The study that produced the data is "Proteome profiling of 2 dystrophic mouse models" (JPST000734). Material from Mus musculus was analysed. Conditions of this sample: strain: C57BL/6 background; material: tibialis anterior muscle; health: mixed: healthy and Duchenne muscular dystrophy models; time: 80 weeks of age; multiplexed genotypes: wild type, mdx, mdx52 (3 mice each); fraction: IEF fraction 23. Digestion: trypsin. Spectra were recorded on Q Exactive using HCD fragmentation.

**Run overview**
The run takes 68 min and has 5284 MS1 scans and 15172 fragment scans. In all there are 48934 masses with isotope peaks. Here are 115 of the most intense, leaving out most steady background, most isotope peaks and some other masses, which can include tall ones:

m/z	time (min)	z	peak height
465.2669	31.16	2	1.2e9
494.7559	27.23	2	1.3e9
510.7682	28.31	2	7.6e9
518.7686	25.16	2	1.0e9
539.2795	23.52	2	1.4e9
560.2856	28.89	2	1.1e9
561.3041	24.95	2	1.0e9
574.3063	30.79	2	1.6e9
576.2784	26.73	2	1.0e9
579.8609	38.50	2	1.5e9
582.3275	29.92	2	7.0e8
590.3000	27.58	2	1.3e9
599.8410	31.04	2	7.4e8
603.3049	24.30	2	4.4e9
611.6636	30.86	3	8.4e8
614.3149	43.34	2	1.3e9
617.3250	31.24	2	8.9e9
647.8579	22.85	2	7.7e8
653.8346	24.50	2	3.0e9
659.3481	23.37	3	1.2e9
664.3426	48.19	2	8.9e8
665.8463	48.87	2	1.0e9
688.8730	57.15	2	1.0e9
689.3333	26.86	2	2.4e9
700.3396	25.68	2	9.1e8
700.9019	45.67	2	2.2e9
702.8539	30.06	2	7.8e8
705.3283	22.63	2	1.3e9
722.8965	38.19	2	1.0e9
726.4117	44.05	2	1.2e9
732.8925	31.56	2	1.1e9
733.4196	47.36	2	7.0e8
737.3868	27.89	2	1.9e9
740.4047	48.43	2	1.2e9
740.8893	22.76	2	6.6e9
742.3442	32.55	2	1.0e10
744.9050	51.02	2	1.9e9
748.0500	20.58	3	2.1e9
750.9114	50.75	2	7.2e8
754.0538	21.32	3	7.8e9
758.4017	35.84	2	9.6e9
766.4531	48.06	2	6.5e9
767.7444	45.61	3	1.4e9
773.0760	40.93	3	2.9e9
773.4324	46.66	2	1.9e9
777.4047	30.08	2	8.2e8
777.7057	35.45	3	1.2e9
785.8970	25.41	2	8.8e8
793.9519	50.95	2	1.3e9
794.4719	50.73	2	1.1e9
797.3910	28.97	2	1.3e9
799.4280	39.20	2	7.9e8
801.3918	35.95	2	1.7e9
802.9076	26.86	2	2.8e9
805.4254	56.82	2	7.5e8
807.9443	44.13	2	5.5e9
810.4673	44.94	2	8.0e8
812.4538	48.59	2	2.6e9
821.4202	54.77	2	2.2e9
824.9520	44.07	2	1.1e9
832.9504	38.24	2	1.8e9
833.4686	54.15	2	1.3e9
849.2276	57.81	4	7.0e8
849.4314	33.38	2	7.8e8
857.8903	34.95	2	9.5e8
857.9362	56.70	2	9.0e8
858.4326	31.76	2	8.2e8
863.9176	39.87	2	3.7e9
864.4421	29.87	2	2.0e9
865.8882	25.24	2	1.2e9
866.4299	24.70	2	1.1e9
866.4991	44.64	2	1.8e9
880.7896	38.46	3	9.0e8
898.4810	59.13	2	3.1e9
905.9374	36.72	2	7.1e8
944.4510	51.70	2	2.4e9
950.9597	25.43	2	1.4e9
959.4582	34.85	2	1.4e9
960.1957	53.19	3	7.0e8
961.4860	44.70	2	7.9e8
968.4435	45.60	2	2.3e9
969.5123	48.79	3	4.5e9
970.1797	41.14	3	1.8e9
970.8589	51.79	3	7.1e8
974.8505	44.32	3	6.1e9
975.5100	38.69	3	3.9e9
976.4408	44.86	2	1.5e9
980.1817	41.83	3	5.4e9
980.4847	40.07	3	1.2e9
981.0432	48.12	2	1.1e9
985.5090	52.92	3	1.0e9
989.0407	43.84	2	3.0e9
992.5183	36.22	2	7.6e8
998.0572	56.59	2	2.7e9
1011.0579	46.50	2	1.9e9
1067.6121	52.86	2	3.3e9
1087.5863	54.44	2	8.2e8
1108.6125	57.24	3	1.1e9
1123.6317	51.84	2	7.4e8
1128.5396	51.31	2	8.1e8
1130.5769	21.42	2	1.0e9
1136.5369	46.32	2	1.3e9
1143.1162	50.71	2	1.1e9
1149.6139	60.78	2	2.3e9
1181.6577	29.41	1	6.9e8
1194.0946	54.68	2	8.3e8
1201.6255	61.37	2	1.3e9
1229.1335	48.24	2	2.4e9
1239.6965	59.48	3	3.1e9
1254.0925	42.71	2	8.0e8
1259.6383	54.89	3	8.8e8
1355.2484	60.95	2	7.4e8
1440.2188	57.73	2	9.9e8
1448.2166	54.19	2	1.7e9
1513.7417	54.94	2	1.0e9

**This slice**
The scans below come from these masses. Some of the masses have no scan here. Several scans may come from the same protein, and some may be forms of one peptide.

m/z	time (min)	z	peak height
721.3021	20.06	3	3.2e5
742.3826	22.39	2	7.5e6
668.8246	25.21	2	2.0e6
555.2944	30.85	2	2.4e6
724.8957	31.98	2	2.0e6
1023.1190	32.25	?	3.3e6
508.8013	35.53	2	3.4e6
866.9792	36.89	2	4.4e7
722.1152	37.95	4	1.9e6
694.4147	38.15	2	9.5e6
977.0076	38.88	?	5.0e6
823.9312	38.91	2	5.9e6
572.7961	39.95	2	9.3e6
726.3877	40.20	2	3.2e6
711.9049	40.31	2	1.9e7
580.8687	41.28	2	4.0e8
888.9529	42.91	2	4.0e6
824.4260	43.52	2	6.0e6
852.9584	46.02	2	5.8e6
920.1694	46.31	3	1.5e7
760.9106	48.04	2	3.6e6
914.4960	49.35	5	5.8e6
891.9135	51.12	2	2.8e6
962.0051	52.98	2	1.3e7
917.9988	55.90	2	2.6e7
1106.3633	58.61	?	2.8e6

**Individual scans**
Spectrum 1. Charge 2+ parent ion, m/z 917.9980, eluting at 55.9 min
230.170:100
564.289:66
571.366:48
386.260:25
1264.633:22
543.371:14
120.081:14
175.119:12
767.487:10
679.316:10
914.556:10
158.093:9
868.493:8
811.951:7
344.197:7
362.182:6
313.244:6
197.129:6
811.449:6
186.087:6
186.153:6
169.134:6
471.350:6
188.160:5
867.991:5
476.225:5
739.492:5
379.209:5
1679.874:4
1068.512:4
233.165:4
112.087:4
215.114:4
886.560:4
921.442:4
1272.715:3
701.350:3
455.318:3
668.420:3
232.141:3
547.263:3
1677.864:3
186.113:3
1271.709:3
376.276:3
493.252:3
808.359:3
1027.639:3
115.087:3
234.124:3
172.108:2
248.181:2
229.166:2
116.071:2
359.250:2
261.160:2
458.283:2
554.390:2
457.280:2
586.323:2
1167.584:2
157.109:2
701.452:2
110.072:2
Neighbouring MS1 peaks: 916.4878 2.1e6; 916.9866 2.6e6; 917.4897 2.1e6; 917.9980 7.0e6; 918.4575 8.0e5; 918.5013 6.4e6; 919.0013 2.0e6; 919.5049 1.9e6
Identified fragments: 175.119 = y1 +R, 232.141 = y2 +G, 379.209 = y3 +F, 493.252 = y4 +N, 564.289 = y5 +A, 679.316 = y6 +D, 808.359 = y7 +E, 921.442 = y8 +I, 1068.512 = y9 +F, 1167.584 = y10 +V, 1264.633 = y11 +P, 571.366 = b2 +(+229.16)-IK(+100.02), 668.420 = b3 +P, 767.487 = b4 +V, 914.556 = b5 +F, 1027.639 = b6 +I, 1271.709 = b8 +ED, 157.109 = y1-H2O, 158.093 = y1-NH3, 215.114 = y2-NH3, 362.182 = y3-NH3, 476.225 = y4-NH3, 547.263 = y5-NH3, 543.371 = a2, 739.492 = a4, 886.560 = a5, 169.134 = internal-PV-CO, 186.087 = internal-AN, 197.129 = internal-PV, 233.165 = internal-FI-CO, 261.160 = internal-FI, 344.197 = internal-PVF, 457.280 = internal-PVFI, 586.323 = internal-PVFIE, 701.350 = internal-PVFIED, 112.087 = Imm-R-NH3, 120.081 = Imm-F, 230.170 = whole tag, 1272.715 = b8 iso1
Call: (+229.16)-IK(+100.02)PVFIEDANFGR
Match probability: 90%
Close rivals: none found
Source protein: Voltage-dependent calcium channel subunit alpha-2/delta-1 (Cacna2d1, O08532)

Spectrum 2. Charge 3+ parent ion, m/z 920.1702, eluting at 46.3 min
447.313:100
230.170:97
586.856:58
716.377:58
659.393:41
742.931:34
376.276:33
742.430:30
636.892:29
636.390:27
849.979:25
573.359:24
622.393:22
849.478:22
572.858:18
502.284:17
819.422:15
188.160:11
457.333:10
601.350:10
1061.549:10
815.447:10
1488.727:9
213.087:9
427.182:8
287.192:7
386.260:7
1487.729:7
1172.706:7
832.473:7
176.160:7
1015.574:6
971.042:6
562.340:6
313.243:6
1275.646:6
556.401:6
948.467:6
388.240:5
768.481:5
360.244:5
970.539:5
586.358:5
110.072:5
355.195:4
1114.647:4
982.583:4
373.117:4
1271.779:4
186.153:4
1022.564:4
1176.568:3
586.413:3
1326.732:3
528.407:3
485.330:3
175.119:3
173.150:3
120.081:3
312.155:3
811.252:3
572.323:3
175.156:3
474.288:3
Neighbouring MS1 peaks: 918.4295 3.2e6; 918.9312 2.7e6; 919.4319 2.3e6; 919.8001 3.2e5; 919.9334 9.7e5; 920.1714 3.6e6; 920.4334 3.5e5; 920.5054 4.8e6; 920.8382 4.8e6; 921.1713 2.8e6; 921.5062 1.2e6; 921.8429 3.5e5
Identified fragments: 376.276 = y1 +K(+229.16), 447.313 = y2 +A, 562.340 = y3 +D, 659.393 = y4 +P, 819.422 = y5 +C(+57.02), 948.467 = y6 +E, 1061.549 = y7 +L, 1176.568 = y8 +D, 1275.646 = y9 +V, 1487.729 = y11 +PD, 287.192 = b1 +(+229.16)-G, 388.240 = b2 +T, 502.284 = b3 +N, 601.350 = b4 +V, 716.377 = b5 +D, 815.447 = b6 +V, 1172.706 = b7 +K(+229.16), 586.856 = b7^2+, 1271.779 = b8 +V, 636.390 = b8^2+, 742.430 = b10^2+ +PD, 849.478 = b12^2+ +VD, 970.539 = b14^2+ +LE, 360.244 = a2, 474.288 = a3, 573.359 = a4, 213.087 = internal-PD, 312.155 = internal-VPD, 373.117 = internal-C(+57.02)PD, 427.182 = internal-PDVD, 457.333 = internal-VK(+229.16), 556.401 = internal-VK(+229.16)V, 230.170 = whole tag, 636.892 = b8^2+ iso1, 742.931 = b10^2+ iso1, 849.979 = b12^2+ iso1, 971.042 = b14^2+ iso1, 1488.727 = y11 iso1
Call: (+229.16)-GTNVDVK(+229.16)VPDVDLEC(+57.02)PDAK(+229.16)
Match probability: 99%
Close rivals: none found
Source protein: AHNAK nucleoprotein (Ahnak, E9Q616)

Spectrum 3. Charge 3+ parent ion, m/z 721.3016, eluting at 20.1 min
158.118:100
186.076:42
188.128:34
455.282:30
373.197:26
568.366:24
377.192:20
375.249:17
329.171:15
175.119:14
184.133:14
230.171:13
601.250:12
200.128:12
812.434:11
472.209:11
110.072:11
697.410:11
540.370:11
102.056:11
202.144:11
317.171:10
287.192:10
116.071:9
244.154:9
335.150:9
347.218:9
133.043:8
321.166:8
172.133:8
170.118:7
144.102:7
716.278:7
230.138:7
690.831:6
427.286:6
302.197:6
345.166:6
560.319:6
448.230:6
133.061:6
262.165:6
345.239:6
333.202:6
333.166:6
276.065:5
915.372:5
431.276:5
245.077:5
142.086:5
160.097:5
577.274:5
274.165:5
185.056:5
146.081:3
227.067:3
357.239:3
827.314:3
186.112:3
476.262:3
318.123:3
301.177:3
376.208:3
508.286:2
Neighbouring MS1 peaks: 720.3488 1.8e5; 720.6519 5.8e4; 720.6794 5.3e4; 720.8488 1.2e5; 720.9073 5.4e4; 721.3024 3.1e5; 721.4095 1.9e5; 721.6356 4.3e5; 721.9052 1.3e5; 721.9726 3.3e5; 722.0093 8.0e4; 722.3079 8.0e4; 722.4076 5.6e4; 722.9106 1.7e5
Identified fragments: 175.119 = y1 +R, 335.150 = y2 +C(+57.02), 472.209 = y3 +H, 601.250 = y4 +E, 716.278 = y5 +D, 915.372 = y7 +AQ, 287.192 = b1 +(+229.16)-G, 455.282 = b3 +PA, 568.366 = b4 +L, 697.410 = b5 +E, 812.434 = b6 +D, 318.123 = y2-NH3, 827.314 = y6-NH3, 427.286 = a3, 540.370 = a4, 102.056 = Imm-E, 110.072 = Imm-H, 133.043 = Imm-C(cam), 230.171 = whole tag
Call: (+229.16)-GPALEDC(+57.02)DC(+57.02)AQDEHC(+57.02)R
Match probability: 99%
Close rivals: none found
Source protein: Growth arrest-specific protein 1 (Gas1, Q01721)

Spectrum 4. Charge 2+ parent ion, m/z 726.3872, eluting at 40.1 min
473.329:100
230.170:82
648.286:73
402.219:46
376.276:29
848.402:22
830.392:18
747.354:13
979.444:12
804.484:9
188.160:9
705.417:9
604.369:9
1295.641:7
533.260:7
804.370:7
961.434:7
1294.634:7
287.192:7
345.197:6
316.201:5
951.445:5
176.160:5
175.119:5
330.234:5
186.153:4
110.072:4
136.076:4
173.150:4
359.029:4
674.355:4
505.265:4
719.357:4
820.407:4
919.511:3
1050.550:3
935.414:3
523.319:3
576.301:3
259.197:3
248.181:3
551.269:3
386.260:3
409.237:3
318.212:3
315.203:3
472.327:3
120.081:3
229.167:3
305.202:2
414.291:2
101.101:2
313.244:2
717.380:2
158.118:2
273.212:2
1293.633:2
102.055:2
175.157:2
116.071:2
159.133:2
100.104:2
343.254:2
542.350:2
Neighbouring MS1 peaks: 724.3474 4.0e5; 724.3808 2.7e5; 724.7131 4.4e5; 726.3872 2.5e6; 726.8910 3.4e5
Identified fragments: 376.276 = y1 +K(+229.16), 473.329 = y2 +P, 604.369 = y3 +M, 705.417 = y4 +T, 804.484 = y5 +V, 919.511 = y6 +D, 1050.550 = y7 +M, 287.192 = b1 +(+229.16)-G, 402.219 = b2 +D, 533.260 = b3 +M, 648.286 = b4 +D, 747.354 = b5 +V, 848.402 = b6 +T, 979.444 = b7 +M, 830.392 = b6-H2O, 961.434 = b7-H2O, 259.197 = a1, 505.265 = a3, 719.357 = a5, 820.407 = a6, 951.445 = a7, 717.380 = precursor-H2O^2+, 230.170 = whole tag
Call: (+229.16)-GDMDVTMPK(+229.16)
Match probability: 99%
Close rivals: none found
Source protein: AHNAK nucleoprotein (Ahnak, E9Q616)

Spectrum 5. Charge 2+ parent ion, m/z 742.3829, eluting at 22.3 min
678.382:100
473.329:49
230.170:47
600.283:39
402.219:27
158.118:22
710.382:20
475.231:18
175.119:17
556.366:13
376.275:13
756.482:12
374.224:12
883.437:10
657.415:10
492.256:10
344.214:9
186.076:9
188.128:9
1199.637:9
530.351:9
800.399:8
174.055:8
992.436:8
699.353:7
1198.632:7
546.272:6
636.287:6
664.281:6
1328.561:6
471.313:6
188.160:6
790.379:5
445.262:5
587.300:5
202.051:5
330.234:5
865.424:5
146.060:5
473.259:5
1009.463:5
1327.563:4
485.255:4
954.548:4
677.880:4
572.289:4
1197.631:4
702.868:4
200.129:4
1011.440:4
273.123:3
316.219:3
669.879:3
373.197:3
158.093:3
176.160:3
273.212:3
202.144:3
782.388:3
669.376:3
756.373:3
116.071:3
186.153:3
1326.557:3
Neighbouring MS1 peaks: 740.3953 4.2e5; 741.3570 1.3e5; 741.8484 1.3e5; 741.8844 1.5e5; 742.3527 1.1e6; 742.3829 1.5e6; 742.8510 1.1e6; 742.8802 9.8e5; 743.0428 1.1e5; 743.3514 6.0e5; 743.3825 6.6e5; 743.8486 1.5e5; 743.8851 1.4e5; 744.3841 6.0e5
Relative to scan 4, this peptide measures about 31.99 Da heavier. The peaks in common include that scan's b2, y1 and y2. Shifted by that mass: that scan's b7 to 1011.440.
Identified fragments: 376.275 = y1 +K(+229.16), 473.329 = y2 +P, 402.219 = b2 +(+229.16)-GD, 664.281 = b4 +M(+15.99)D, 1011.440 = b7 +VTM(+15.99), 556.366 = y3-CH4SO, 657.415 = y4-CH4SO, 756.482 = y5-CH4SO, 485.255 = b3-CH4SO, 600.283 = b4-CH4SO, 699.353 = b5-CH4SO, 800.399 = b6-CH4SO, 374.224 = a2, 636.287 = a4, 710.382 = precursor-CH4SO^2+, 230.170 = whole tag
Call: (+229.16)-GDM(+15.99)DVTM(+15.99)PK(+229.16)
Match probability: 95%
Close rivals: none found
Source protein: AHNAK nucleoprotein (Ahnak, E9Q616)

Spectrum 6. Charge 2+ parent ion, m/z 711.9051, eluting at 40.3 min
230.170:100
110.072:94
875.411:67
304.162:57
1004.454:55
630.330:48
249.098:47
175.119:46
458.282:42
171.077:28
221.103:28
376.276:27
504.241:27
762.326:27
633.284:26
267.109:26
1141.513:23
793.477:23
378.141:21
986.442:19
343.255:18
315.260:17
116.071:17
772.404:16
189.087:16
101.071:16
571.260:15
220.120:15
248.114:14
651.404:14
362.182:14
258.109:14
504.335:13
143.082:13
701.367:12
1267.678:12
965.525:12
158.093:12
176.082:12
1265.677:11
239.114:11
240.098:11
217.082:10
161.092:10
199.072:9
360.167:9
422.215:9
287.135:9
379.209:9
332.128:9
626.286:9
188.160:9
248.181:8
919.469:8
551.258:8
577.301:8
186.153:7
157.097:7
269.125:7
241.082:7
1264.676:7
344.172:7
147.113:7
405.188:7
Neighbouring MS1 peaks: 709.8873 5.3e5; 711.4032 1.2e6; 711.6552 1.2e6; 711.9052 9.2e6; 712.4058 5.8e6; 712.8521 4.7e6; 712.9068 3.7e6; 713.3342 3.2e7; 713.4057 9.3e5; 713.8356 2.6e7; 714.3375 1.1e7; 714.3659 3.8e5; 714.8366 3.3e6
Identified fragments: 376.276 = y1 +K(+229.16), 504.335 = y2 +Q, 651.404 = y3 +F, 793.477 = y5 +AA, 965.525 = y7 +GD, 343.255 = b1 +(+229.16)-L, 458.282 = b2 +D, 630.330 = b4 +GD, 701.367 = b5 +A, 772.404 = b6 +A, 919.469 = b7 +F, 315.260 = a1, 101.071 = Imm-Q, 230.170 = whole tag
Call: (+229.16)-LDGDAAFQK(+229.16)
Match probability: 99%
Close rivals: none found
Source protein: Ankyrin-2 (Ank2, Q8C8R3)

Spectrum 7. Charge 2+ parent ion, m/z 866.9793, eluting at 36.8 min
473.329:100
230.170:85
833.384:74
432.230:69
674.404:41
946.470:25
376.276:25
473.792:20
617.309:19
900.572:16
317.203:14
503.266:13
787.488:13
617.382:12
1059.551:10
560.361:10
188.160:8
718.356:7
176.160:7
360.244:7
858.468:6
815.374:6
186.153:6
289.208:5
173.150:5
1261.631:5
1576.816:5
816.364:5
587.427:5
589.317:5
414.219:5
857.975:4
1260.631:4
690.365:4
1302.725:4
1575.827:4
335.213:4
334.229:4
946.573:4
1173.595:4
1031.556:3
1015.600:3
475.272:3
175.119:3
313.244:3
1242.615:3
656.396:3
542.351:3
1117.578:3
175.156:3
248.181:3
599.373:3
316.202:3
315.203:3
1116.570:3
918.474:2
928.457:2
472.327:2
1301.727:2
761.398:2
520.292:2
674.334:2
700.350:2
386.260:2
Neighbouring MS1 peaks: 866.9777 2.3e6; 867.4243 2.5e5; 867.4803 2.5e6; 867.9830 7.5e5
Identified fragments: 376.276 = y1 +K(+229.16), 473.329 = y2 +P, 560.361 = y3 +S, 617.382 = y4 +G, 674.404 = y5 +G, 787.488 = y6 +I, 900.572 = y7 +L, 1015.600 = y8 +D, 1301.727 = y11 +ANT, 317.203 = b1 +(+229.16)-S, 432.230 = b2 +D, 503.266 = b3 +A, 617.309 = b4 +N, 718.356 = b5 +T, 833.384 = b6 +D, 946.470 = b7 +L, 1059.551 = b8 +I, 1116.570 = b9 +G, 1173.595 = b10 +G, 1260.631 = b11 +S, 542.351 = y3-H2O, 599.373 = y4-H2O, 656.396 = y5-H2O, 414.219 = b2-H2O, 700.350 = b5-H2O, 815.374 = b6-H2O, 816.364 = b6-NH3, 928.457 = b7-H2O, 1242.615 = b11-H2O, 289.208 = a1, 475.272 = a3, 589.317 = a4, 690.365 = a5, 918.474 = a7, 1031.556 = a8, 857.975 = precursor-H2O^2+, 858.468 = precursor-NH3^2+, 230.170 = whole tag, 1117.578 = b9 iso1, 1261.631 = b11 iso1
Call: (+229.16)-SDANTDLIGGSPK(+229.16)
Match probability: 99%
Close rivals: none found
Source protein: Monocarboxylate transporter 1 (Slc16a1, P53986)

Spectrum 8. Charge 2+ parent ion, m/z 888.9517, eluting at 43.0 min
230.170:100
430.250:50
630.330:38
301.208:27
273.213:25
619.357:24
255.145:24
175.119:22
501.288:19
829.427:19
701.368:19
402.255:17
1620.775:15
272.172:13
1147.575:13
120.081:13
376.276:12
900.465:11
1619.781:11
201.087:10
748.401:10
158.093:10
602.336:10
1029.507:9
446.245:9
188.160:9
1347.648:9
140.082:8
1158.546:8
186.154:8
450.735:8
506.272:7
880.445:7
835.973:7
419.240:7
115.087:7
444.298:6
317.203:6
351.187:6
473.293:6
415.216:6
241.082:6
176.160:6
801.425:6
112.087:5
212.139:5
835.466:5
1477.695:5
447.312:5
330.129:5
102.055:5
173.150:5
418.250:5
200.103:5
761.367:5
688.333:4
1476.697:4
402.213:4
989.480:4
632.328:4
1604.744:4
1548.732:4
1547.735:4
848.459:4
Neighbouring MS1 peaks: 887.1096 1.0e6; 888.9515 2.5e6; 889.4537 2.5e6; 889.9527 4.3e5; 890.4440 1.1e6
Identified fragments: 175.119 = y1 +R, 272.172 = y2 +P, 419.240 = y3 +F, 506.272 = y4 +S, 619.357 = y5 +L, 748.401 = y6 +E, 1147.575 = y10, 1347.648 = y12 +AE, 1476.697 = y13 +E, 301.208 = b1 +(+229.16)-A, 430.250 = b2 +E, 501.288 = b3 +A, 630.330 = b4 +E, 701.368 = b5 +A, 829.427 = b6 +Q, 900.465 = b7 +A, 1029.507 = b8 +E, 1158.546 = b9 +E, 158.093 = y1-NH3, 255.145 = y2-NH3, 402.213 = y3-NH3, 602.336 = y5-NH3, 273.213 = a1, 402.255 = a2, 473.293 = a3, 880.445 = precursor-NH3^2+, 200.103 = internal-AQ, 201.087 = internal-EA, 330.129 = internal-EAE, 102.055 = Imm-E, 112.087 = Imm-R-NH3, 120.081 = Imm-F, 230.170 = whole tag, 1477.695 = y13 iso1
Call: (+229.16)-AEAEAQAEELSFPR
Match probability: 99%
Close rivals: none found
Source protein: Pyruvate carboxylase, mitochondrial (Pc, Q05920)

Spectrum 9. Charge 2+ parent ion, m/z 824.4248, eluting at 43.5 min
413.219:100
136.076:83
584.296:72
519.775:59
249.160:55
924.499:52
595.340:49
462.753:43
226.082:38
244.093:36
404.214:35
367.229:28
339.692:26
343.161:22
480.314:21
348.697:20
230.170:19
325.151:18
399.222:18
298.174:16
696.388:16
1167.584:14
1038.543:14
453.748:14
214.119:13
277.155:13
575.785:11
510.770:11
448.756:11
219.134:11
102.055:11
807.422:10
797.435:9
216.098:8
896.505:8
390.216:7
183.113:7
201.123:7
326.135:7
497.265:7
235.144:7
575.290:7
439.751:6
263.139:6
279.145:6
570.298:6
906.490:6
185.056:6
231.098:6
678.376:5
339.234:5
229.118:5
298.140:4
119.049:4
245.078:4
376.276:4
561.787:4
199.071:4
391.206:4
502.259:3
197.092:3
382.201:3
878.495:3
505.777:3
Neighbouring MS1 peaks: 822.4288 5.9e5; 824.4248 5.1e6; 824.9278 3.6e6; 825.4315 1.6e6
Identified fragments: 219.134 = y2 +IS, 382.201 = y3 +Y, 367.229 = b1 +(+229.16)-H, 480.314 = b2 +L, 595.340 = b3 +D, 696.388 = b4 +T, 924.499 = b6 +EV, 462.753 = b6^2+, 1038.543 = b7 +N, 519.775 = b7^2+, 1167.584 = b8 +E, 584.296 = b8^2+, 201.123 = y2-H2O, 678.376 = b4-H2O, 807.422 = b5-H2O, 906.490 = b6-H2O, 453.748 = b6-H2O^2+, 510.770 = b7-H2O^2+, 575.290 = b8-H2O^2+, 575.785 = b8-NH3^2+, 339.234 = a1, 896.505 = a6, 214.119 = internal-VN, 216.098 = internal-NE-CO, 226.082 = internal-NE-H2O, 229.118 = internal-LD, 231.098 = internal-TE, 235.144 = internal-VY-CO, 244.093 = internal-NE, 249.160 = internal-YI-CO, 263.139 = internal-VY, 277.155 = internal-YI, 325.151 = internal-EVN-H2O, 343.161 = internal-EVN, 102.055 = Imm-E, 136.076 = Imm-Y, 230.170 = whole tag
Call: (+229.16)-HLDTEVNEVYIS
Match probability: 99%
Close rivals: none found
Source protein: Heat shock protein beta-2 (Hspb2, Q99PR8)

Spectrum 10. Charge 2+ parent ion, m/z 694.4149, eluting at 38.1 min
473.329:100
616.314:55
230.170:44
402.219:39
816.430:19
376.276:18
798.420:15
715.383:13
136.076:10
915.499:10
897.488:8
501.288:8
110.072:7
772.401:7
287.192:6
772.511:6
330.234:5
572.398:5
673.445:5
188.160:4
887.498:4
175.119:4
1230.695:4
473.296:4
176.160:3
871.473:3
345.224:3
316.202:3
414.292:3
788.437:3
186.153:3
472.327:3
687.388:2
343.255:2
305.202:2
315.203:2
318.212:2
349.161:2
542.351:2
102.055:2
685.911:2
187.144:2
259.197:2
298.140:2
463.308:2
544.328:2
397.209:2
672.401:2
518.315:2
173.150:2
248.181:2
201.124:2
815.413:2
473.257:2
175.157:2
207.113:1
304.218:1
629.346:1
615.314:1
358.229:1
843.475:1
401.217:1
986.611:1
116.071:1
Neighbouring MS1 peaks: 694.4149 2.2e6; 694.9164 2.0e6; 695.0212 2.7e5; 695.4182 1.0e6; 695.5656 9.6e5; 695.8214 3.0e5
Identified fragments: 376.276 = y1 +K(+229.16), 473.329 = y2 +P, 572.398 = y3 +V, 673.445 = y4 +T, 772.511 = y5 +V, 986.611 = y7 +VD, 287.192 = b1 +(+229.16)-G, 402.219 = b2 +D, 501.288 = b3 +V, 616.314 = b4 +D, 715.383 = b5 +V, 816.430 = b6 +T, 915.499 = b7 +V, 798.420 = b6-H2O, 897.488 = b7-H2O, 259.197 = a1, 473.296 = a3, 687.388 = a5, 788.437 = a6, 887.498 = a7, 201.124 = internal-VT, 230.170 = whole tag
Call: (+229.16)-GDVDVTVPK(+229.16)
Match probability: 99%
Close rivals: none found
Source protein: AHNAK nucleoprotein (Ahnak, E9Q616)

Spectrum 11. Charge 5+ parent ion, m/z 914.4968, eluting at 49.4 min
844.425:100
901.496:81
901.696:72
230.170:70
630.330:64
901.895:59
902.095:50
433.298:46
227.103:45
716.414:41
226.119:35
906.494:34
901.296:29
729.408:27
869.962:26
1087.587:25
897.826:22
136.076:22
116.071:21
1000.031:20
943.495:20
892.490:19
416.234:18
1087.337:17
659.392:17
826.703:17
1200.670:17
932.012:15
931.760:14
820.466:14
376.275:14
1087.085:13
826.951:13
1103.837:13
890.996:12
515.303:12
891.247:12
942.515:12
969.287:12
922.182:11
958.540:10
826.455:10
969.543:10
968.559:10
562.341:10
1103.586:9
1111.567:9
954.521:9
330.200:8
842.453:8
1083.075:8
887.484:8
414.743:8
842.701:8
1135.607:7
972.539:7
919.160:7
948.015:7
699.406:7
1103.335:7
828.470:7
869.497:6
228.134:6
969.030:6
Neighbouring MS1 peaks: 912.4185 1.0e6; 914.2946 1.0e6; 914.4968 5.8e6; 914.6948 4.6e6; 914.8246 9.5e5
Identified fragments: 376.275 = y1 +K(+229.16), 433.298 = y2 +G, 562.341 = y3 +E, 659.392 = y4 +P, 330.200 = y4^2+, 716.414 = y5 +G, 958.540 = y7 +IE, 1087.587 = y8 +E, 1200.670 = y9 +I, 919.160 = y21^3+, 416.234 = b2 +(+229.16)-GE, 515.303 = b3 +V, 630.330 = b4 +D, 844.425 = b6 +VD, 943.495 = b7 +V, 699.406 = b9^2+ +PK(+229.16), 820.466 = b11^2+ +LE, 906.494 = b13^2+ +GD, 922.182 = b20^3+, 954.521 = b14-NH3^2+, 901.296 = precursor-CH4SO^5+, 869.497 = internal-PK(+229.16)LEGD, 230.170 = whole tag, 901.496 = precursor-CH4SO^5+ iso1, 901.696 = precursor-CH4SO^5+ iso2, 901.895 = precursor-CH4SO^5+ iso3
Call: (+229.16)-GEVDVDVPK(+229.16)LEGDLK(+229.16)GPNVDM(+15.99)SRPDIEIEGPEGK(+229.16) selected as M+2
Match probability: 75%
Close rivals: (+229.16)-GEVDVDVPK(+229.16)LEGDLK(+229.16)GP(+15.99)NVDMSRPDIEIEGPEGK(+229.16) selected as M+2, probability 10%; (+229.16)-GEVDVDVPK(+229.16)LEGDLK(+229.16)GPNVDMSRP(+15.99)DIEIEGPEGK(+229.16) selected as M+2, probability 10%
Source protein: AHNAK nucleoprotein (Ahnak, E9Q616)

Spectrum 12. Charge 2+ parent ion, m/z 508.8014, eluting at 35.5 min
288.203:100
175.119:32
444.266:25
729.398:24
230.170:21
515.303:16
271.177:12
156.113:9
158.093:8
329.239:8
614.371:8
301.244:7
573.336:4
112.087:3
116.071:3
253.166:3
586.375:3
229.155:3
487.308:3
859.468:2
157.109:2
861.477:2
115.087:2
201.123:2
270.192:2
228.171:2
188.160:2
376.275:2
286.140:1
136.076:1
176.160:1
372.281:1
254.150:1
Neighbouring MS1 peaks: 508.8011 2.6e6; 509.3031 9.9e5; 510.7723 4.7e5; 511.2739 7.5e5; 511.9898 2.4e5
Identified fragments: 175.119 = y1 +R, 288.203 = y2 +L, 573.336 = y5 +AVD, 329.239 = b1 +(+229.16)-V, 444.266 = b2 +D, 515.303 = b3 +A, 614.371 = b4 +V, 729.398 = b5 +D, 157.109 = y1-H2O, 158.093 = y1-NH3, 270.192 = y2-H2O, 271.177 = y2-NH3, 301.244 = a1, 487.308 = a3, 586.375 = a4, 286.140 = internal-DAV, 112.087 = Imm-R-NH3, 230.170 = whole tag
Call: (+229.16)-VDAVDLR
Match probability: 99%
Close rivals: none found
Source protein: Zinc finger FYVE domain-containing protein 16 (Zfyve16, Q80U44)

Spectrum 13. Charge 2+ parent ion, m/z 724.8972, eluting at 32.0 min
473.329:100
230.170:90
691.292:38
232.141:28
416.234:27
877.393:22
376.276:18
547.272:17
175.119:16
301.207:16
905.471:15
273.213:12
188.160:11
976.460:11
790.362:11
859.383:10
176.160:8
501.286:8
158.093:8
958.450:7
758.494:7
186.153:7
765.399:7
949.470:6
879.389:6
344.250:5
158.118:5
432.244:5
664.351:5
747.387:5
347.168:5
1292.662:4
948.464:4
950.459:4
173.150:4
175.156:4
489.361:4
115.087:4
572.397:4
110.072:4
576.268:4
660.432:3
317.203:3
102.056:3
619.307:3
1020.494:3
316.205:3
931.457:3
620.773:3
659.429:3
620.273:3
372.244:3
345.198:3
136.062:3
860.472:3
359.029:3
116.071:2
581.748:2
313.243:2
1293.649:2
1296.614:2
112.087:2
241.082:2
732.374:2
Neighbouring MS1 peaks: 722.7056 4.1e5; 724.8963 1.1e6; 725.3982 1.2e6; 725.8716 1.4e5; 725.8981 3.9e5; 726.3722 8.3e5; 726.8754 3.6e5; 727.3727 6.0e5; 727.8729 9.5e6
Identified fragments: 376.276 = y1 +K(+229.16), 473.329 = y2 +P, 572.397 = y3 +V, 659.429 = y4 +S, 758.494 = y5 +V, 301.207 = b1 +(+229.16)-A, 416.234 = b2 +D, 576.268 = b3 +C(+57.02), 691.292 = b4 +D, 790.362 = b5 +V, 877.393 = b6 +S, 976.460 = b7 +V, 859.383 = b6-H2O, 958.450 = b7-H2O, 273.213 = a1, 948.464 = a7, 230.170 = whole tag
Call: (+229.16)-ADC(+57.02)DVSVPK(+229.16)
Match probability: 99%
Close rivals: none found
Source protein: AHNAK nucleoprotein (Ahnak, E9Q616)

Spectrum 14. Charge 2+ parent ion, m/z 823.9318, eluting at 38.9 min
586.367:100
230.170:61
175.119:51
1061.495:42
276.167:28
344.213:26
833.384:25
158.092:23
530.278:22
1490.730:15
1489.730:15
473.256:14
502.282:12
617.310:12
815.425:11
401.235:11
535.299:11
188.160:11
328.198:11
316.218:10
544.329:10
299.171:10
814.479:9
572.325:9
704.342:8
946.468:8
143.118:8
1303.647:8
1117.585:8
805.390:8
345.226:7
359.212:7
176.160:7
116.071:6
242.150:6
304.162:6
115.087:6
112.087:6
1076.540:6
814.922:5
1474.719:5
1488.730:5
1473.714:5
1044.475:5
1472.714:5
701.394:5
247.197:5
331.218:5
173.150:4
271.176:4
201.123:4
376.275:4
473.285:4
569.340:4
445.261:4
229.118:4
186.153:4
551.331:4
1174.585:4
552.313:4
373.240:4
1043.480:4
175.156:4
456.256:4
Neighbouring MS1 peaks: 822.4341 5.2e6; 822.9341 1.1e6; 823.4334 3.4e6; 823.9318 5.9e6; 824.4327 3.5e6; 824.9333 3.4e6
Identified fragments: 175.119 = y1 +R, 345.226 = y3 +GI, 473.285 = y4 +Q, 586.367 = y5 +L, 701.394 = y6 +D, 814.479 = y7 +L, 1117.585 = y10 +SSE, 1303.647 = y12 +GE, 344.213 = b1 +(+229.16)-N, 401.235 = b2 +G, 530.278 = b3 +E, 617.310 = b4 +S, 704.342 = b5 +S, 833.384 = b6 +E, 946.468 = b7 +L, 1061.495 = b8 +D, 1174.585 = b9 +L, 158.092 = y1-NH3, 271.176 = y2-NH3, 328.198 = y3-NH3, 456.256 = y4-NH3, 569.340 = y5-NH3, 1043.480 = b8-H2O, 1044.475 = b8-NH3, 316.218 = a1, 373.240 = a2, 502.282 = a3, 805.390 = a6, 814.922 = precursor-H2O^2+, 815.425 = precursor-NH3^2+, 201.123 = internal-LD-CO, 229.118 = internal-LD, 242.150 = internal-LQ, 299.171 = internal-LQG, 112.087 = Imm-R-NH3, 230.170 = whole tag
Call: (+229.16)-NGESSELDLQGIR
Match probability: 99%
Close rivals: none found
Source protein: Protein canopy homolog 2 (Cnpy2, Q9QXT0)

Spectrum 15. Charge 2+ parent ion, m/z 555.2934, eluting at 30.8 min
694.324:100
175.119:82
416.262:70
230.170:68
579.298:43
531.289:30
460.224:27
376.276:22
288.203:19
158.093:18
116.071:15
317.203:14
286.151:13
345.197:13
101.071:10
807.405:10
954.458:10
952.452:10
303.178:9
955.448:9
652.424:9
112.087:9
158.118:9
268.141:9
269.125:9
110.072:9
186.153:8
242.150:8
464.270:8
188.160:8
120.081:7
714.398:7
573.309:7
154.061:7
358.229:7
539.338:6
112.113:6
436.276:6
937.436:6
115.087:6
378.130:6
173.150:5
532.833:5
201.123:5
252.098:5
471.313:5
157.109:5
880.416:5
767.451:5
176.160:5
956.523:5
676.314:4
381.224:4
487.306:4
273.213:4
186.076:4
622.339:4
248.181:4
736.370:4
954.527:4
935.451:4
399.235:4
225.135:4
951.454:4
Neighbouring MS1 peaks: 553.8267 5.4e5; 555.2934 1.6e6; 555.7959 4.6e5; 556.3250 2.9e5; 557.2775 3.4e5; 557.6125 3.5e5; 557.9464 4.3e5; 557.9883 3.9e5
Identified fragments: 175.119 = y1 +R, 303.178 = y2 +Q, 416.262 = y3 +L, 531.289 = y4 +D, 317.203 = b1 +(+229.16)-S, 464.270 = b2 +F, 579.298 = b3 +D, 694.324 = b4 +D, 807.405 = b5 +L, 157.109 = y1-H2O, 158.093 = y1-NH3, 286.151 = y2-NH3, 399.235 = y3-NH3, 676.314 = b4-H2O, 436.276 = a2, 242.150 = internal-LQ, 378.130 = internal-FDD, 101.071 = Imm-Q, 112.087 = Imm-R-NH3, 120.081 = Imm-F, 230.170 = whole tag
Call: (+229.16)-SFDDLQR
Match probability: 99%
Close rivals: none found
Source protein: Platelet-derived growth factor subunit B (Pdgfb, P31240)

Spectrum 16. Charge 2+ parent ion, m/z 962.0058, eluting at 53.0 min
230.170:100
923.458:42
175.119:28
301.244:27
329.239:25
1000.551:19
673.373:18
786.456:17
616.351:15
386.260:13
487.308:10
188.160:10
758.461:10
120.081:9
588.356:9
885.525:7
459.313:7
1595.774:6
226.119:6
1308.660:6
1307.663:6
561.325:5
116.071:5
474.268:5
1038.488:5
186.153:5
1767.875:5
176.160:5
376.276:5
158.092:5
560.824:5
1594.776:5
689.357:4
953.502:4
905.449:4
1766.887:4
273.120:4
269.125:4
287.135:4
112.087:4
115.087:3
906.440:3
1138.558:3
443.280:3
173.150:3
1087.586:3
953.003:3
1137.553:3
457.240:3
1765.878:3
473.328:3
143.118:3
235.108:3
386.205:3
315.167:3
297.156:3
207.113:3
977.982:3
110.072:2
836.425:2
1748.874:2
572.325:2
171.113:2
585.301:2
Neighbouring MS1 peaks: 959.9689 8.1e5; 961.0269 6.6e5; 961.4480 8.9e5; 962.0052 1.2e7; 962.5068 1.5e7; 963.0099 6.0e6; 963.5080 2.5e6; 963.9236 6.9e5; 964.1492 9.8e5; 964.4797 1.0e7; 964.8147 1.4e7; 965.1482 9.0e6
Identified fragments: 175.119 = y1 +R, 474.268 = y4 +GLE, 689.357 = y6 +SQ, 836.425 = y7 +F, 923.458 = y8 +S, 1038.488 = y9 +D, 1137.553 = y10 +V, 1307.663 = y12 +GL, 1594.776 = y15 +GTE, 329.239 = b1 +(+229.16)-V, 386.260 = b2 +G, 487.308 = b3 +T, 616.351 = b4 +E, 673.373 = b5 +G, 786.456 = b6 +L, 885.525 = b7 +V, 1000.551 = b8 +D, 1087.586 = b9 +S, 158.092 = y1-NH3, 287.135 = y2-NH3, 457.240 = y4-NH3, 585.301 = y5-NH3, 905.449 = y8-H2O, 906.440 = y8-NH3, 301.244 = a1, 459.313 = a3, 588.356 = a4, 758.461 = a6, 953.003 = precursor-H2O^2+, 143.118 = internal-GL-CO, 171.113 = internal-GL, 207.113 = internal-SF-CO, 235.108 = internal-SF, 273.120 = internal-SQG, 386.205 = internal-SQGL, 112.087 = Imm-R-NH3, 120.081 = Imm-F, 230.170 = whole tag, 953.502 = precursor-H2O^2+ iso1, 1138.558 = y10 iso1, 1308.660 = y12 iso1, 1595.774 = y15 iso1
Call: (+229.16)-VGTEGLVDSFSQGLER
Match probability: 99%
Close rivals: none found
Source protein: Serine/threonine-protein phosphatase 6 regulatory subunit 2 (Ppp6r2, Q8R3Q2)

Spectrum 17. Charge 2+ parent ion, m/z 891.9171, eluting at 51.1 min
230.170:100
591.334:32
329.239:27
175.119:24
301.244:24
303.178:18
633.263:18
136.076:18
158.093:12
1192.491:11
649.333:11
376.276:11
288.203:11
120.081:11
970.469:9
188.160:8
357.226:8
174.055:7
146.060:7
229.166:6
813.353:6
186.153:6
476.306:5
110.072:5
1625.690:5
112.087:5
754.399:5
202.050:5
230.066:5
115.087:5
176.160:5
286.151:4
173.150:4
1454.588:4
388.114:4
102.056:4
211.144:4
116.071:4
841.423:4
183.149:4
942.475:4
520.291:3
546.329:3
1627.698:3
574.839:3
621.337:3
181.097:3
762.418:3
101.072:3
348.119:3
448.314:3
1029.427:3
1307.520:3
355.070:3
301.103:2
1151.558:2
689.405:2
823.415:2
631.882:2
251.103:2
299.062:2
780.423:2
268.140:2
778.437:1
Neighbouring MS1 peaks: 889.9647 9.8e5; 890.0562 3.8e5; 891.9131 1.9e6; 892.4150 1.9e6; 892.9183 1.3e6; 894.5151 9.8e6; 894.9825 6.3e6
Identified fragments: 175.119 = y1 +R, 303.178 = y3 +GA, 813.353 = y6 +YW(+31.99)E, 1029.427 = y8 +SE, 1192.491 = y9 +Y, 1307.520 = y10 +D, 1454.588 = y11 +F, 329.239 = b1 +(+229.16)-V, 476.306 = b2 +F, 591.334 = b3 +D, 754.399 = b4 +Y, 841.423 = b5 +S, 970.469 = b6 +E, 158.093 = y1-NH3, 286.151 = y3-NH3, 633.263 = y5-NH3, 823.415 = b5-H2O, 301.244 = a1, 448.314 = a2, 942.475 = a6, 251.103 = internal-YS, 348.119 = internal-W(+31.99)E, 102.056 = Imm-E, 112.087 = Imm-R-NH3, 120.081 = Imm-F, 136.076 = Imm-Y, 230.170 = whole tag
Call: (+229.16)-VFDYSEYW(+31.99)EGAR
Match probability: 85%
Close rivals: none found
Source protein: Pyruvate carboxylase, mitochondrial (Pc, Q05920)

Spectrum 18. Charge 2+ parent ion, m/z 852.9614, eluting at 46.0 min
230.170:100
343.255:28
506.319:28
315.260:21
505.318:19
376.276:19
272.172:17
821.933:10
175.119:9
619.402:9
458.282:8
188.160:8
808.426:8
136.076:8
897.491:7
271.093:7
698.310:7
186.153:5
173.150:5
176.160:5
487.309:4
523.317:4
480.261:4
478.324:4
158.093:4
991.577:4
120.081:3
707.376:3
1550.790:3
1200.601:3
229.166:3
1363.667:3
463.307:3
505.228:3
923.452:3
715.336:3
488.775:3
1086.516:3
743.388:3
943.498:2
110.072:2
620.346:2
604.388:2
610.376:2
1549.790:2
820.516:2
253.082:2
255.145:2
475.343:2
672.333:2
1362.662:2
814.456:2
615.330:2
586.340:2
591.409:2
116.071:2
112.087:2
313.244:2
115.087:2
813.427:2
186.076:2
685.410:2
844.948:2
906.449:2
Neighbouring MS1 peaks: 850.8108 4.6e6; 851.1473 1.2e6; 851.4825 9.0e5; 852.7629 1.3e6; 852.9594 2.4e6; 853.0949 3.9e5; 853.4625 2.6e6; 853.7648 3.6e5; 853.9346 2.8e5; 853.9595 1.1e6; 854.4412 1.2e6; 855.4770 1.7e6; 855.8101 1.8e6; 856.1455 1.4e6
Identified fragments: 376.276 = y1 +K(+229.16), 505.318 = y2 +E, 620.346 = y3 +D, 707.376 = y4 +S, 808.426 = y5 +T, 923.452 = y6 +D, 1086.516 = y7 +Y, 1362.662 = y9 +YL, 343.255 = b1 +(+229.16)-I, 506.319 = b2 +Y, 619.402 = b3 +L, 897.491 = b5 +YD, 1200.601 = b8 +TSD, 487.309 = y2-H2O, 315.260 = a1, 478.324 = a2, 591.409 = a3, 136.076 = Imm-Y, 230.170 = whole tag, 1363.667 = y9 iso1
Call: (+229.16)-IYLYDTSDEK(+229.16)
Match probability: 99%
Close rivals: none found
Source protein: Tudor and KH domain-containing protein (Tdrkh, Q80VL1)

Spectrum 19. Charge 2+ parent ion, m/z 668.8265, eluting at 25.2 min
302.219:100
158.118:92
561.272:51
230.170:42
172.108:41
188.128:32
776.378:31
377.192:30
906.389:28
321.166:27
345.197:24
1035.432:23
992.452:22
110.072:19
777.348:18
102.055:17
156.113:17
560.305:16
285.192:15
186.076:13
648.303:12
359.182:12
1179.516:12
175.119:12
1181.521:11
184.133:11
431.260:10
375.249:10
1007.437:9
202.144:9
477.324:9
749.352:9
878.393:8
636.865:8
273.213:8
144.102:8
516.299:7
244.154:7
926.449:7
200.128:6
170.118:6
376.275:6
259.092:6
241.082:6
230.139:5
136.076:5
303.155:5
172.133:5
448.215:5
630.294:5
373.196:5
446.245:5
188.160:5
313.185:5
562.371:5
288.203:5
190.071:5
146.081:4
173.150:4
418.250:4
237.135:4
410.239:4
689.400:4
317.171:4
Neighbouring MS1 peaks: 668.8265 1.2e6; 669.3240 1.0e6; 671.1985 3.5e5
Identified fragments: 302.219 = y2 +IR(+14.02), 431.260 = y3 +E, 560.305 = y4 +E, 776.378 = y6 +SE, 992.452 = y8 +TD, 345.197 = b1 +(+229.16)-D, 446.245 = b2 +T, 561.272 = b3 +D, 648.303 = b4 +S, 777.348 = b5 +E, 906.389 = b6 +E, 1035.432 = b7 +E, 172.108 = y1-NH3, 285.192 = y2-NH3, 630.294 = b4-H2O, 418.250 = a2, 749.352 = a5, 878.393 = a6, 1007.437 = a7, 241.082 = internal-EE-H2O, 259.092 = internal-EE, 102.055 = Imm-E, 230.170 = whole tag
Call: (+229.16)-DTDSEEEIR(+14.02)
Match probability: 45%
Close rivals: (+229.16)-DTDSEEE(+14.02)IR, probability 40%
Source protein: Calmodulin-1 (Calm1, P0DP26) (or a close relative)

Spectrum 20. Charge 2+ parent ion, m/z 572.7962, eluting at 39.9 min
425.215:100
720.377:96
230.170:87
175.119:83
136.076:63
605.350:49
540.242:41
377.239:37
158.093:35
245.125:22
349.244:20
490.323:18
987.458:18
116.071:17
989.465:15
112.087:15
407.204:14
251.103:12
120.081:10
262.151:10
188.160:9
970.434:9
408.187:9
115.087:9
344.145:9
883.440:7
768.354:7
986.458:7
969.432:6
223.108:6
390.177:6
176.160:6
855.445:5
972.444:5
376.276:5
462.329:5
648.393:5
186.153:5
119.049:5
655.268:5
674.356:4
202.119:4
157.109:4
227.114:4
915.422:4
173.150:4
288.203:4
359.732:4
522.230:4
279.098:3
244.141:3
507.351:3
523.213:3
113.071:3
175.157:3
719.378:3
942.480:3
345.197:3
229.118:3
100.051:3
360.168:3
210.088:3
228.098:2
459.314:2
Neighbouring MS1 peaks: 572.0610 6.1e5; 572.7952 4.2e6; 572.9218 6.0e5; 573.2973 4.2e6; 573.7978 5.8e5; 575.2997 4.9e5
Identified fragments: 175.119 = y1 +R, 262.151 = y2 +S, 425.215 = y3 +Y, 540.242 = y4 +D, 655.268 = y5 +D, 768.354 = y6 +L, 377.239 = b1 +(+229.16)-F, 490.323 = b2 +L, 605.350 = b3 +D, 720.377 = b4 +D, 883.440 = b5 +Y, 157.109 = y1-H2O, 158.093 = y1-NH3, 244.141 = y2-H2O, 245.125 = y2-NH3, 407.204 = y3-H2O, 408.187 = y3-NH3, 522.230 = y4-H2O, 523.213 = y4-NH3, 349.244 = a1, 462.329 = a2, 855.445 = a5, 223.108 = internal-YS-CO, 229.118 = internal-LD, 251.103 = internal-YS, 279.098 = internal-DY, 344.145 = internal-LDD, 112.087 = Imm-R-NH3, 120.081 = Imm-F, 136.076 = Imm-Y, 230.170 = whole tag
Call: (+229.16)-FLDDYSR
Match probability: 99%
Close rivals: none found
Source protein: Nesprin-1 (Syne1, Q6ZWR6) (or a close relative)

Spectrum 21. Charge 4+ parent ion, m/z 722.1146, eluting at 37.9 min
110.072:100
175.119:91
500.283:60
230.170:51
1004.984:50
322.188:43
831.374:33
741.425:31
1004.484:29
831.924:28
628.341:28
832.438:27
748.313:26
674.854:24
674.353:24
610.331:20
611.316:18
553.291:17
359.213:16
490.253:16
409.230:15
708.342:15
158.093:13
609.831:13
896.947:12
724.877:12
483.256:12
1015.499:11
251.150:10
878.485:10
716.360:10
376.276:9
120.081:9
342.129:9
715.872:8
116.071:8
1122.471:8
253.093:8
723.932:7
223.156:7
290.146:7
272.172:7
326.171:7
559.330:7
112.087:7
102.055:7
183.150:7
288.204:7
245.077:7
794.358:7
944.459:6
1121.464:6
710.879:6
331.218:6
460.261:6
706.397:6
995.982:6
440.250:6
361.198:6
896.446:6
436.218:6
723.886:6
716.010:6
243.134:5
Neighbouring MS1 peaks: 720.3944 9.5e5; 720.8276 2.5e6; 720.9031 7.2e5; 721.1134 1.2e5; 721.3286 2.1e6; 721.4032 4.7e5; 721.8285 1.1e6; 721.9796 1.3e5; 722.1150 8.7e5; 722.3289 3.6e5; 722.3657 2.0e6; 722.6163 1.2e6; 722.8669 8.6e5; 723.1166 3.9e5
Identified fragments: 175.119 = y1 +R, 290.146 = y2 +D, 500.283 = y4 +PL, 628.341 = y5 +Q, 741.425 = y6 +L, 878.485 = y7 +H, 359.213 = b1 +(+229.16)-E, 748.313 = b4 +NC(+57.02)D, 553.291 = b5^2+ +K(+229.16), 609.831 = b6^2+ +L, 674.353 = b7^2+ +E, 724.877 = b8^2+ +T, 831.924 = b10^2+ +VD, 896.446 = b11^2+ +E, 1004.484 = b13^2+ +TD, 158.093 = y1-NH3, 483.256 = y4-NH3, 610.331 = y5-H2O, 611.316 = y5-NH3, 715.872 = b8-H2O^2+, 716.360 = b8-NH3^2+, 331.218 = a1, 223.156 = internal-HL-CO, 243.134 = internal-LE, 245.077 = internal-DE, 251.150 = internal-HL, 253.093 = internal-DH, 326.171 = internal-PLD, 102.055 = Imm-E, 110.072 = Imm-H, 112.087 = Imm-R-NH3, 230.170 = whole tag, 674.854 = b7^2+ iso1, 896.947 = b11^2+ iso1, 1004.984 = b13^2+ iso1
Call: (+229.16)-ENC(+57.02)DK(+229.16)LETVDETDHLQPLDR
Match probability: 99%
Close rivals: none found
Source protein: Zinc finger ZZ-type and EF-hand domain-containing protein 1 (Zzef1, Q5SSH7)

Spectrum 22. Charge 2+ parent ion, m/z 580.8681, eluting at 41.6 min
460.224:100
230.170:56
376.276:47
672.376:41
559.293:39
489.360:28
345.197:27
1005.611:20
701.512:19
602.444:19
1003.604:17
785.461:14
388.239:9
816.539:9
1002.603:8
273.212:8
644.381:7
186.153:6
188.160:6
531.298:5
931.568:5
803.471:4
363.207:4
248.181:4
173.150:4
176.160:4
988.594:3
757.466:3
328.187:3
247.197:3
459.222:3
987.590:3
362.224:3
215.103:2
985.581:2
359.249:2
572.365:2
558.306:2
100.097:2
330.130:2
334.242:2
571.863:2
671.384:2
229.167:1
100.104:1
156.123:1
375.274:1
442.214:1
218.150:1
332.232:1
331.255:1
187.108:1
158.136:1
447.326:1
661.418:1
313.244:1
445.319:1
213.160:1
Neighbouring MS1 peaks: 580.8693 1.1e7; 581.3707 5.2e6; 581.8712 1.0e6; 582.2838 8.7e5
Identified fragments: 376.276 = y1 +K(+229.16), 489.360 = y2 +L, 602.444 = y3 +L, 559.293 = b5, 672.376 = b6 +L, 785.461 = b7 +L, 359.249 = y1-NH3, 1002.603 = y7-NH3, 213.160 = a2, 531.298 = a5, 644.381 = a6, 757.466 = a7, 571.863 = precursor-H2O^2+, 230.170 = whole tag, 572.365 = precursor-H2O^2+ iso1
Call: (+42.01)-VVFNGLLK(+229.16)
Match probability: 70%
Close rivals: none found
Source protein: Protein kinase C epsilon type (Prkce, P16054), if the peptide is right

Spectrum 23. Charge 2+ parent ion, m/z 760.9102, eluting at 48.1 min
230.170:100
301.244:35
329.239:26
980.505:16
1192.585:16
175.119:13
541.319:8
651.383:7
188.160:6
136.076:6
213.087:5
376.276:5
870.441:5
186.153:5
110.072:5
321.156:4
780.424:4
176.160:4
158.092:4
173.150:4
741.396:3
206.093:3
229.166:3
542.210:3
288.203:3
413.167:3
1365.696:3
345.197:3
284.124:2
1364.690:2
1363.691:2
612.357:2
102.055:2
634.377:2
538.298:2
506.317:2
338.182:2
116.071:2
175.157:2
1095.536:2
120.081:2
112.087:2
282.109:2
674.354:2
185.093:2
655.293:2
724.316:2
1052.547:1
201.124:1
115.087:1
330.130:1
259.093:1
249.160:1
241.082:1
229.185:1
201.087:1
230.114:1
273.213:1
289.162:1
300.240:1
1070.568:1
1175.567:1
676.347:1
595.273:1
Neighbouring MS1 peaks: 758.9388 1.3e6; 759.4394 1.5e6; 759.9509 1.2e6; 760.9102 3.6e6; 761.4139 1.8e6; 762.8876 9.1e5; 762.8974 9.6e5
Identified fragments: 175.119 = y1 +R, 338.182 = y2 +Y, 538.298 = y4 +SL, 651.383 = y5 +L, 780.424 = y6 +E, 980.505 = y8 +AE, 1095.536 = y9 +D, 1192.585 = y10 +P, 329.239 = b1 +(+229.16)-V, 541.319 = b3 +PD, 612.357 = b4 +A, 741.396 = b5 +E, 870.441 = b6 +E, 158.092 = y1-NH3, 321.156 = y2-NH3, 1175.567 = y10-NH3, 1052.547 = b8-H2O, 301.244 = a1, 185.093 = internal-PD-CO, 201.087 = internal-AE, 201.124 = internal-LS, 213.087 = internal-PD, 241.082 = internal-EE-H2O, 259.093 = internal-EE, 284.124 = internal-PDA, 330.130 = internal-AEE, 413.167 = internal-PDAE, 542.210 = internal-PDAEE, 655.293 = internal-PDAEEL, 102.055 = Imm-E, 112.087 = Imm-R-NH3, 136.076 = Imm-Y, 230.170 = whole tag
Call: (+229.16)-VPDAEELSLYR
Match probability: 99%
Close rivals: none found
Source protein: Tubulin polyglutamylase TTLL7 (Ttll7, A4Q9F0)

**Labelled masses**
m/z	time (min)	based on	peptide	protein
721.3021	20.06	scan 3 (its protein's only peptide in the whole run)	(+229.16)-GPALEDC(+57.02)DC(+57.02)AQDEHC(+57.02)R	Gas1 (rests on one peptide)
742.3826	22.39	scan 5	(+229.16)-GDM(+15.99)DVTM(+15.99)PK(+229.16)	Ahnak
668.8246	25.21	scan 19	(+229.16)-DTDSEEEIR(+14.02) (site uncertain)	Calm1 (or a close relative)
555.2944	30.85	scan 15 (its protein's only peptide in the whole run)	(+229.16)-SFDDLQR	Pdgfb (rests on one peptide)
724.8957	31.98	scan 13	(+229.16)-ADC(+57.02)DVSVPK(+229.16)	Ahnak
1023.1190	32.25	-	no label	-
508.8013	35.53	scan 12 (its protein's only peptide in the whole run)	(+229.16)-VDAVDLR	Zfyve16 (rests on one peptide)
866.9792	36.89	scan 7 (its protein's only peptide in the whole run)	(+229.16)-SDANTDLIGGSPK(+229.16)	Slc16a1 (rests on one peptide)
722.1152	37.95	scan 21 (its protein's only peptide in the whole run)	(+229.16)-ENC(+57.02)DK(+229.16)LETVDETDHLQPLDR	Zzef1 (rests on one peptide)
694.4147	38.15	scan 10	(+229.16)-GDVDVTVPK(+229.16)	Ahnak
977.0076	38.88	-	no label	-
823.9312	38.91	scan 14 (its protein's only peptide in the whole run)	(+229.16)-NGESSELDLQGIR	Cnpy2 (rests on one peptide)
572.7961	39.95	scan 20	(+229.16)-FLDDYSR	Syne1 (or a close relative)
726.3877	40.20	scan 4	(+229.16)-GDMDVTMPK(+229.16)	Ahnak
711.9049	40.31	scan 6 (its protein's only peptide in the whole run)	(+229.16)-LDGDAAFQK(+229.16)	Ank2 (rests on one peptide)
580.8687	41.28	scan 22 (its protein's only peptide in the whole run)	(+42.01)-VVFNGLLK(+229.16) (uncertain)	Prkce, if the peptide is right (rests on one peptide)
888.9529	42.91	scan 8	(+229.16)-AEAEAQAEELSFPR	Pc
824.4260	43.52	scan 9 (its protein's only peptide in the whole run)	(+229.16)-HLDTEVNEVYIS	Hspb2 (rests on one peptide)
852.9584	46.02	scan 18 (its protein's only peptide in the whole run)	(+229.16)-IYLYDTSDEK(+229.16)	Tdrkh (rests on one peptide)
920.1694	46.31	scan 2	(+229.16)-GTNVDVK(+229.16)VPDVDLEC(+57.02)PDAK(+229.16)	Ahnak
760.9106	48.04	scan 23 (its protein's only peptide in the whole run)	(+229.16)-VPDAEELSLYR	Ttll7 (rests on one peptide)
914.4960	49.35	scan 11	(+229.16)-GEVDVDVPK(+229.16)LEGDLK(+229.16)GPNVDM(+15.99)SRPDIEIEGPEGK(+229.16) selected as M+2 (site uncertain)	Ahnak
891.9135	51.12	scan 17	(+229.16)-VFDYSEYW(+31.99)EGAR	Pc
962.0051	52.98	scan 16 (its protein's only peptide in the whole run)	(+229.16)-VGTEGLVDSFSQGLER	Ppp6r2 (rests on one peptide)
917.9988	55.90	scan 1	(+229.16)-IK(+100.02)PVFIEDANFGR	Cacna2d1
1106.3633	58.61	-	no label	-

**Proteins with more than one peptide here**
- Scans 2, 4, 5, 10, 11 and 13: 5 peptides of AHNAK nucleoprotein (Ahnak, E9Q616). These scans cover residues 1588-1596, 1781-1789, 1931-1949, 2117-2125 and 2386-2419 of its 5656 residues.
- Scans 8 and 17: 2 peptides of Pyruvate carboxylase, mitochondrial (Pc, Q05920). These scans cover residues 831-842 and 929-942 of its 1178 residues.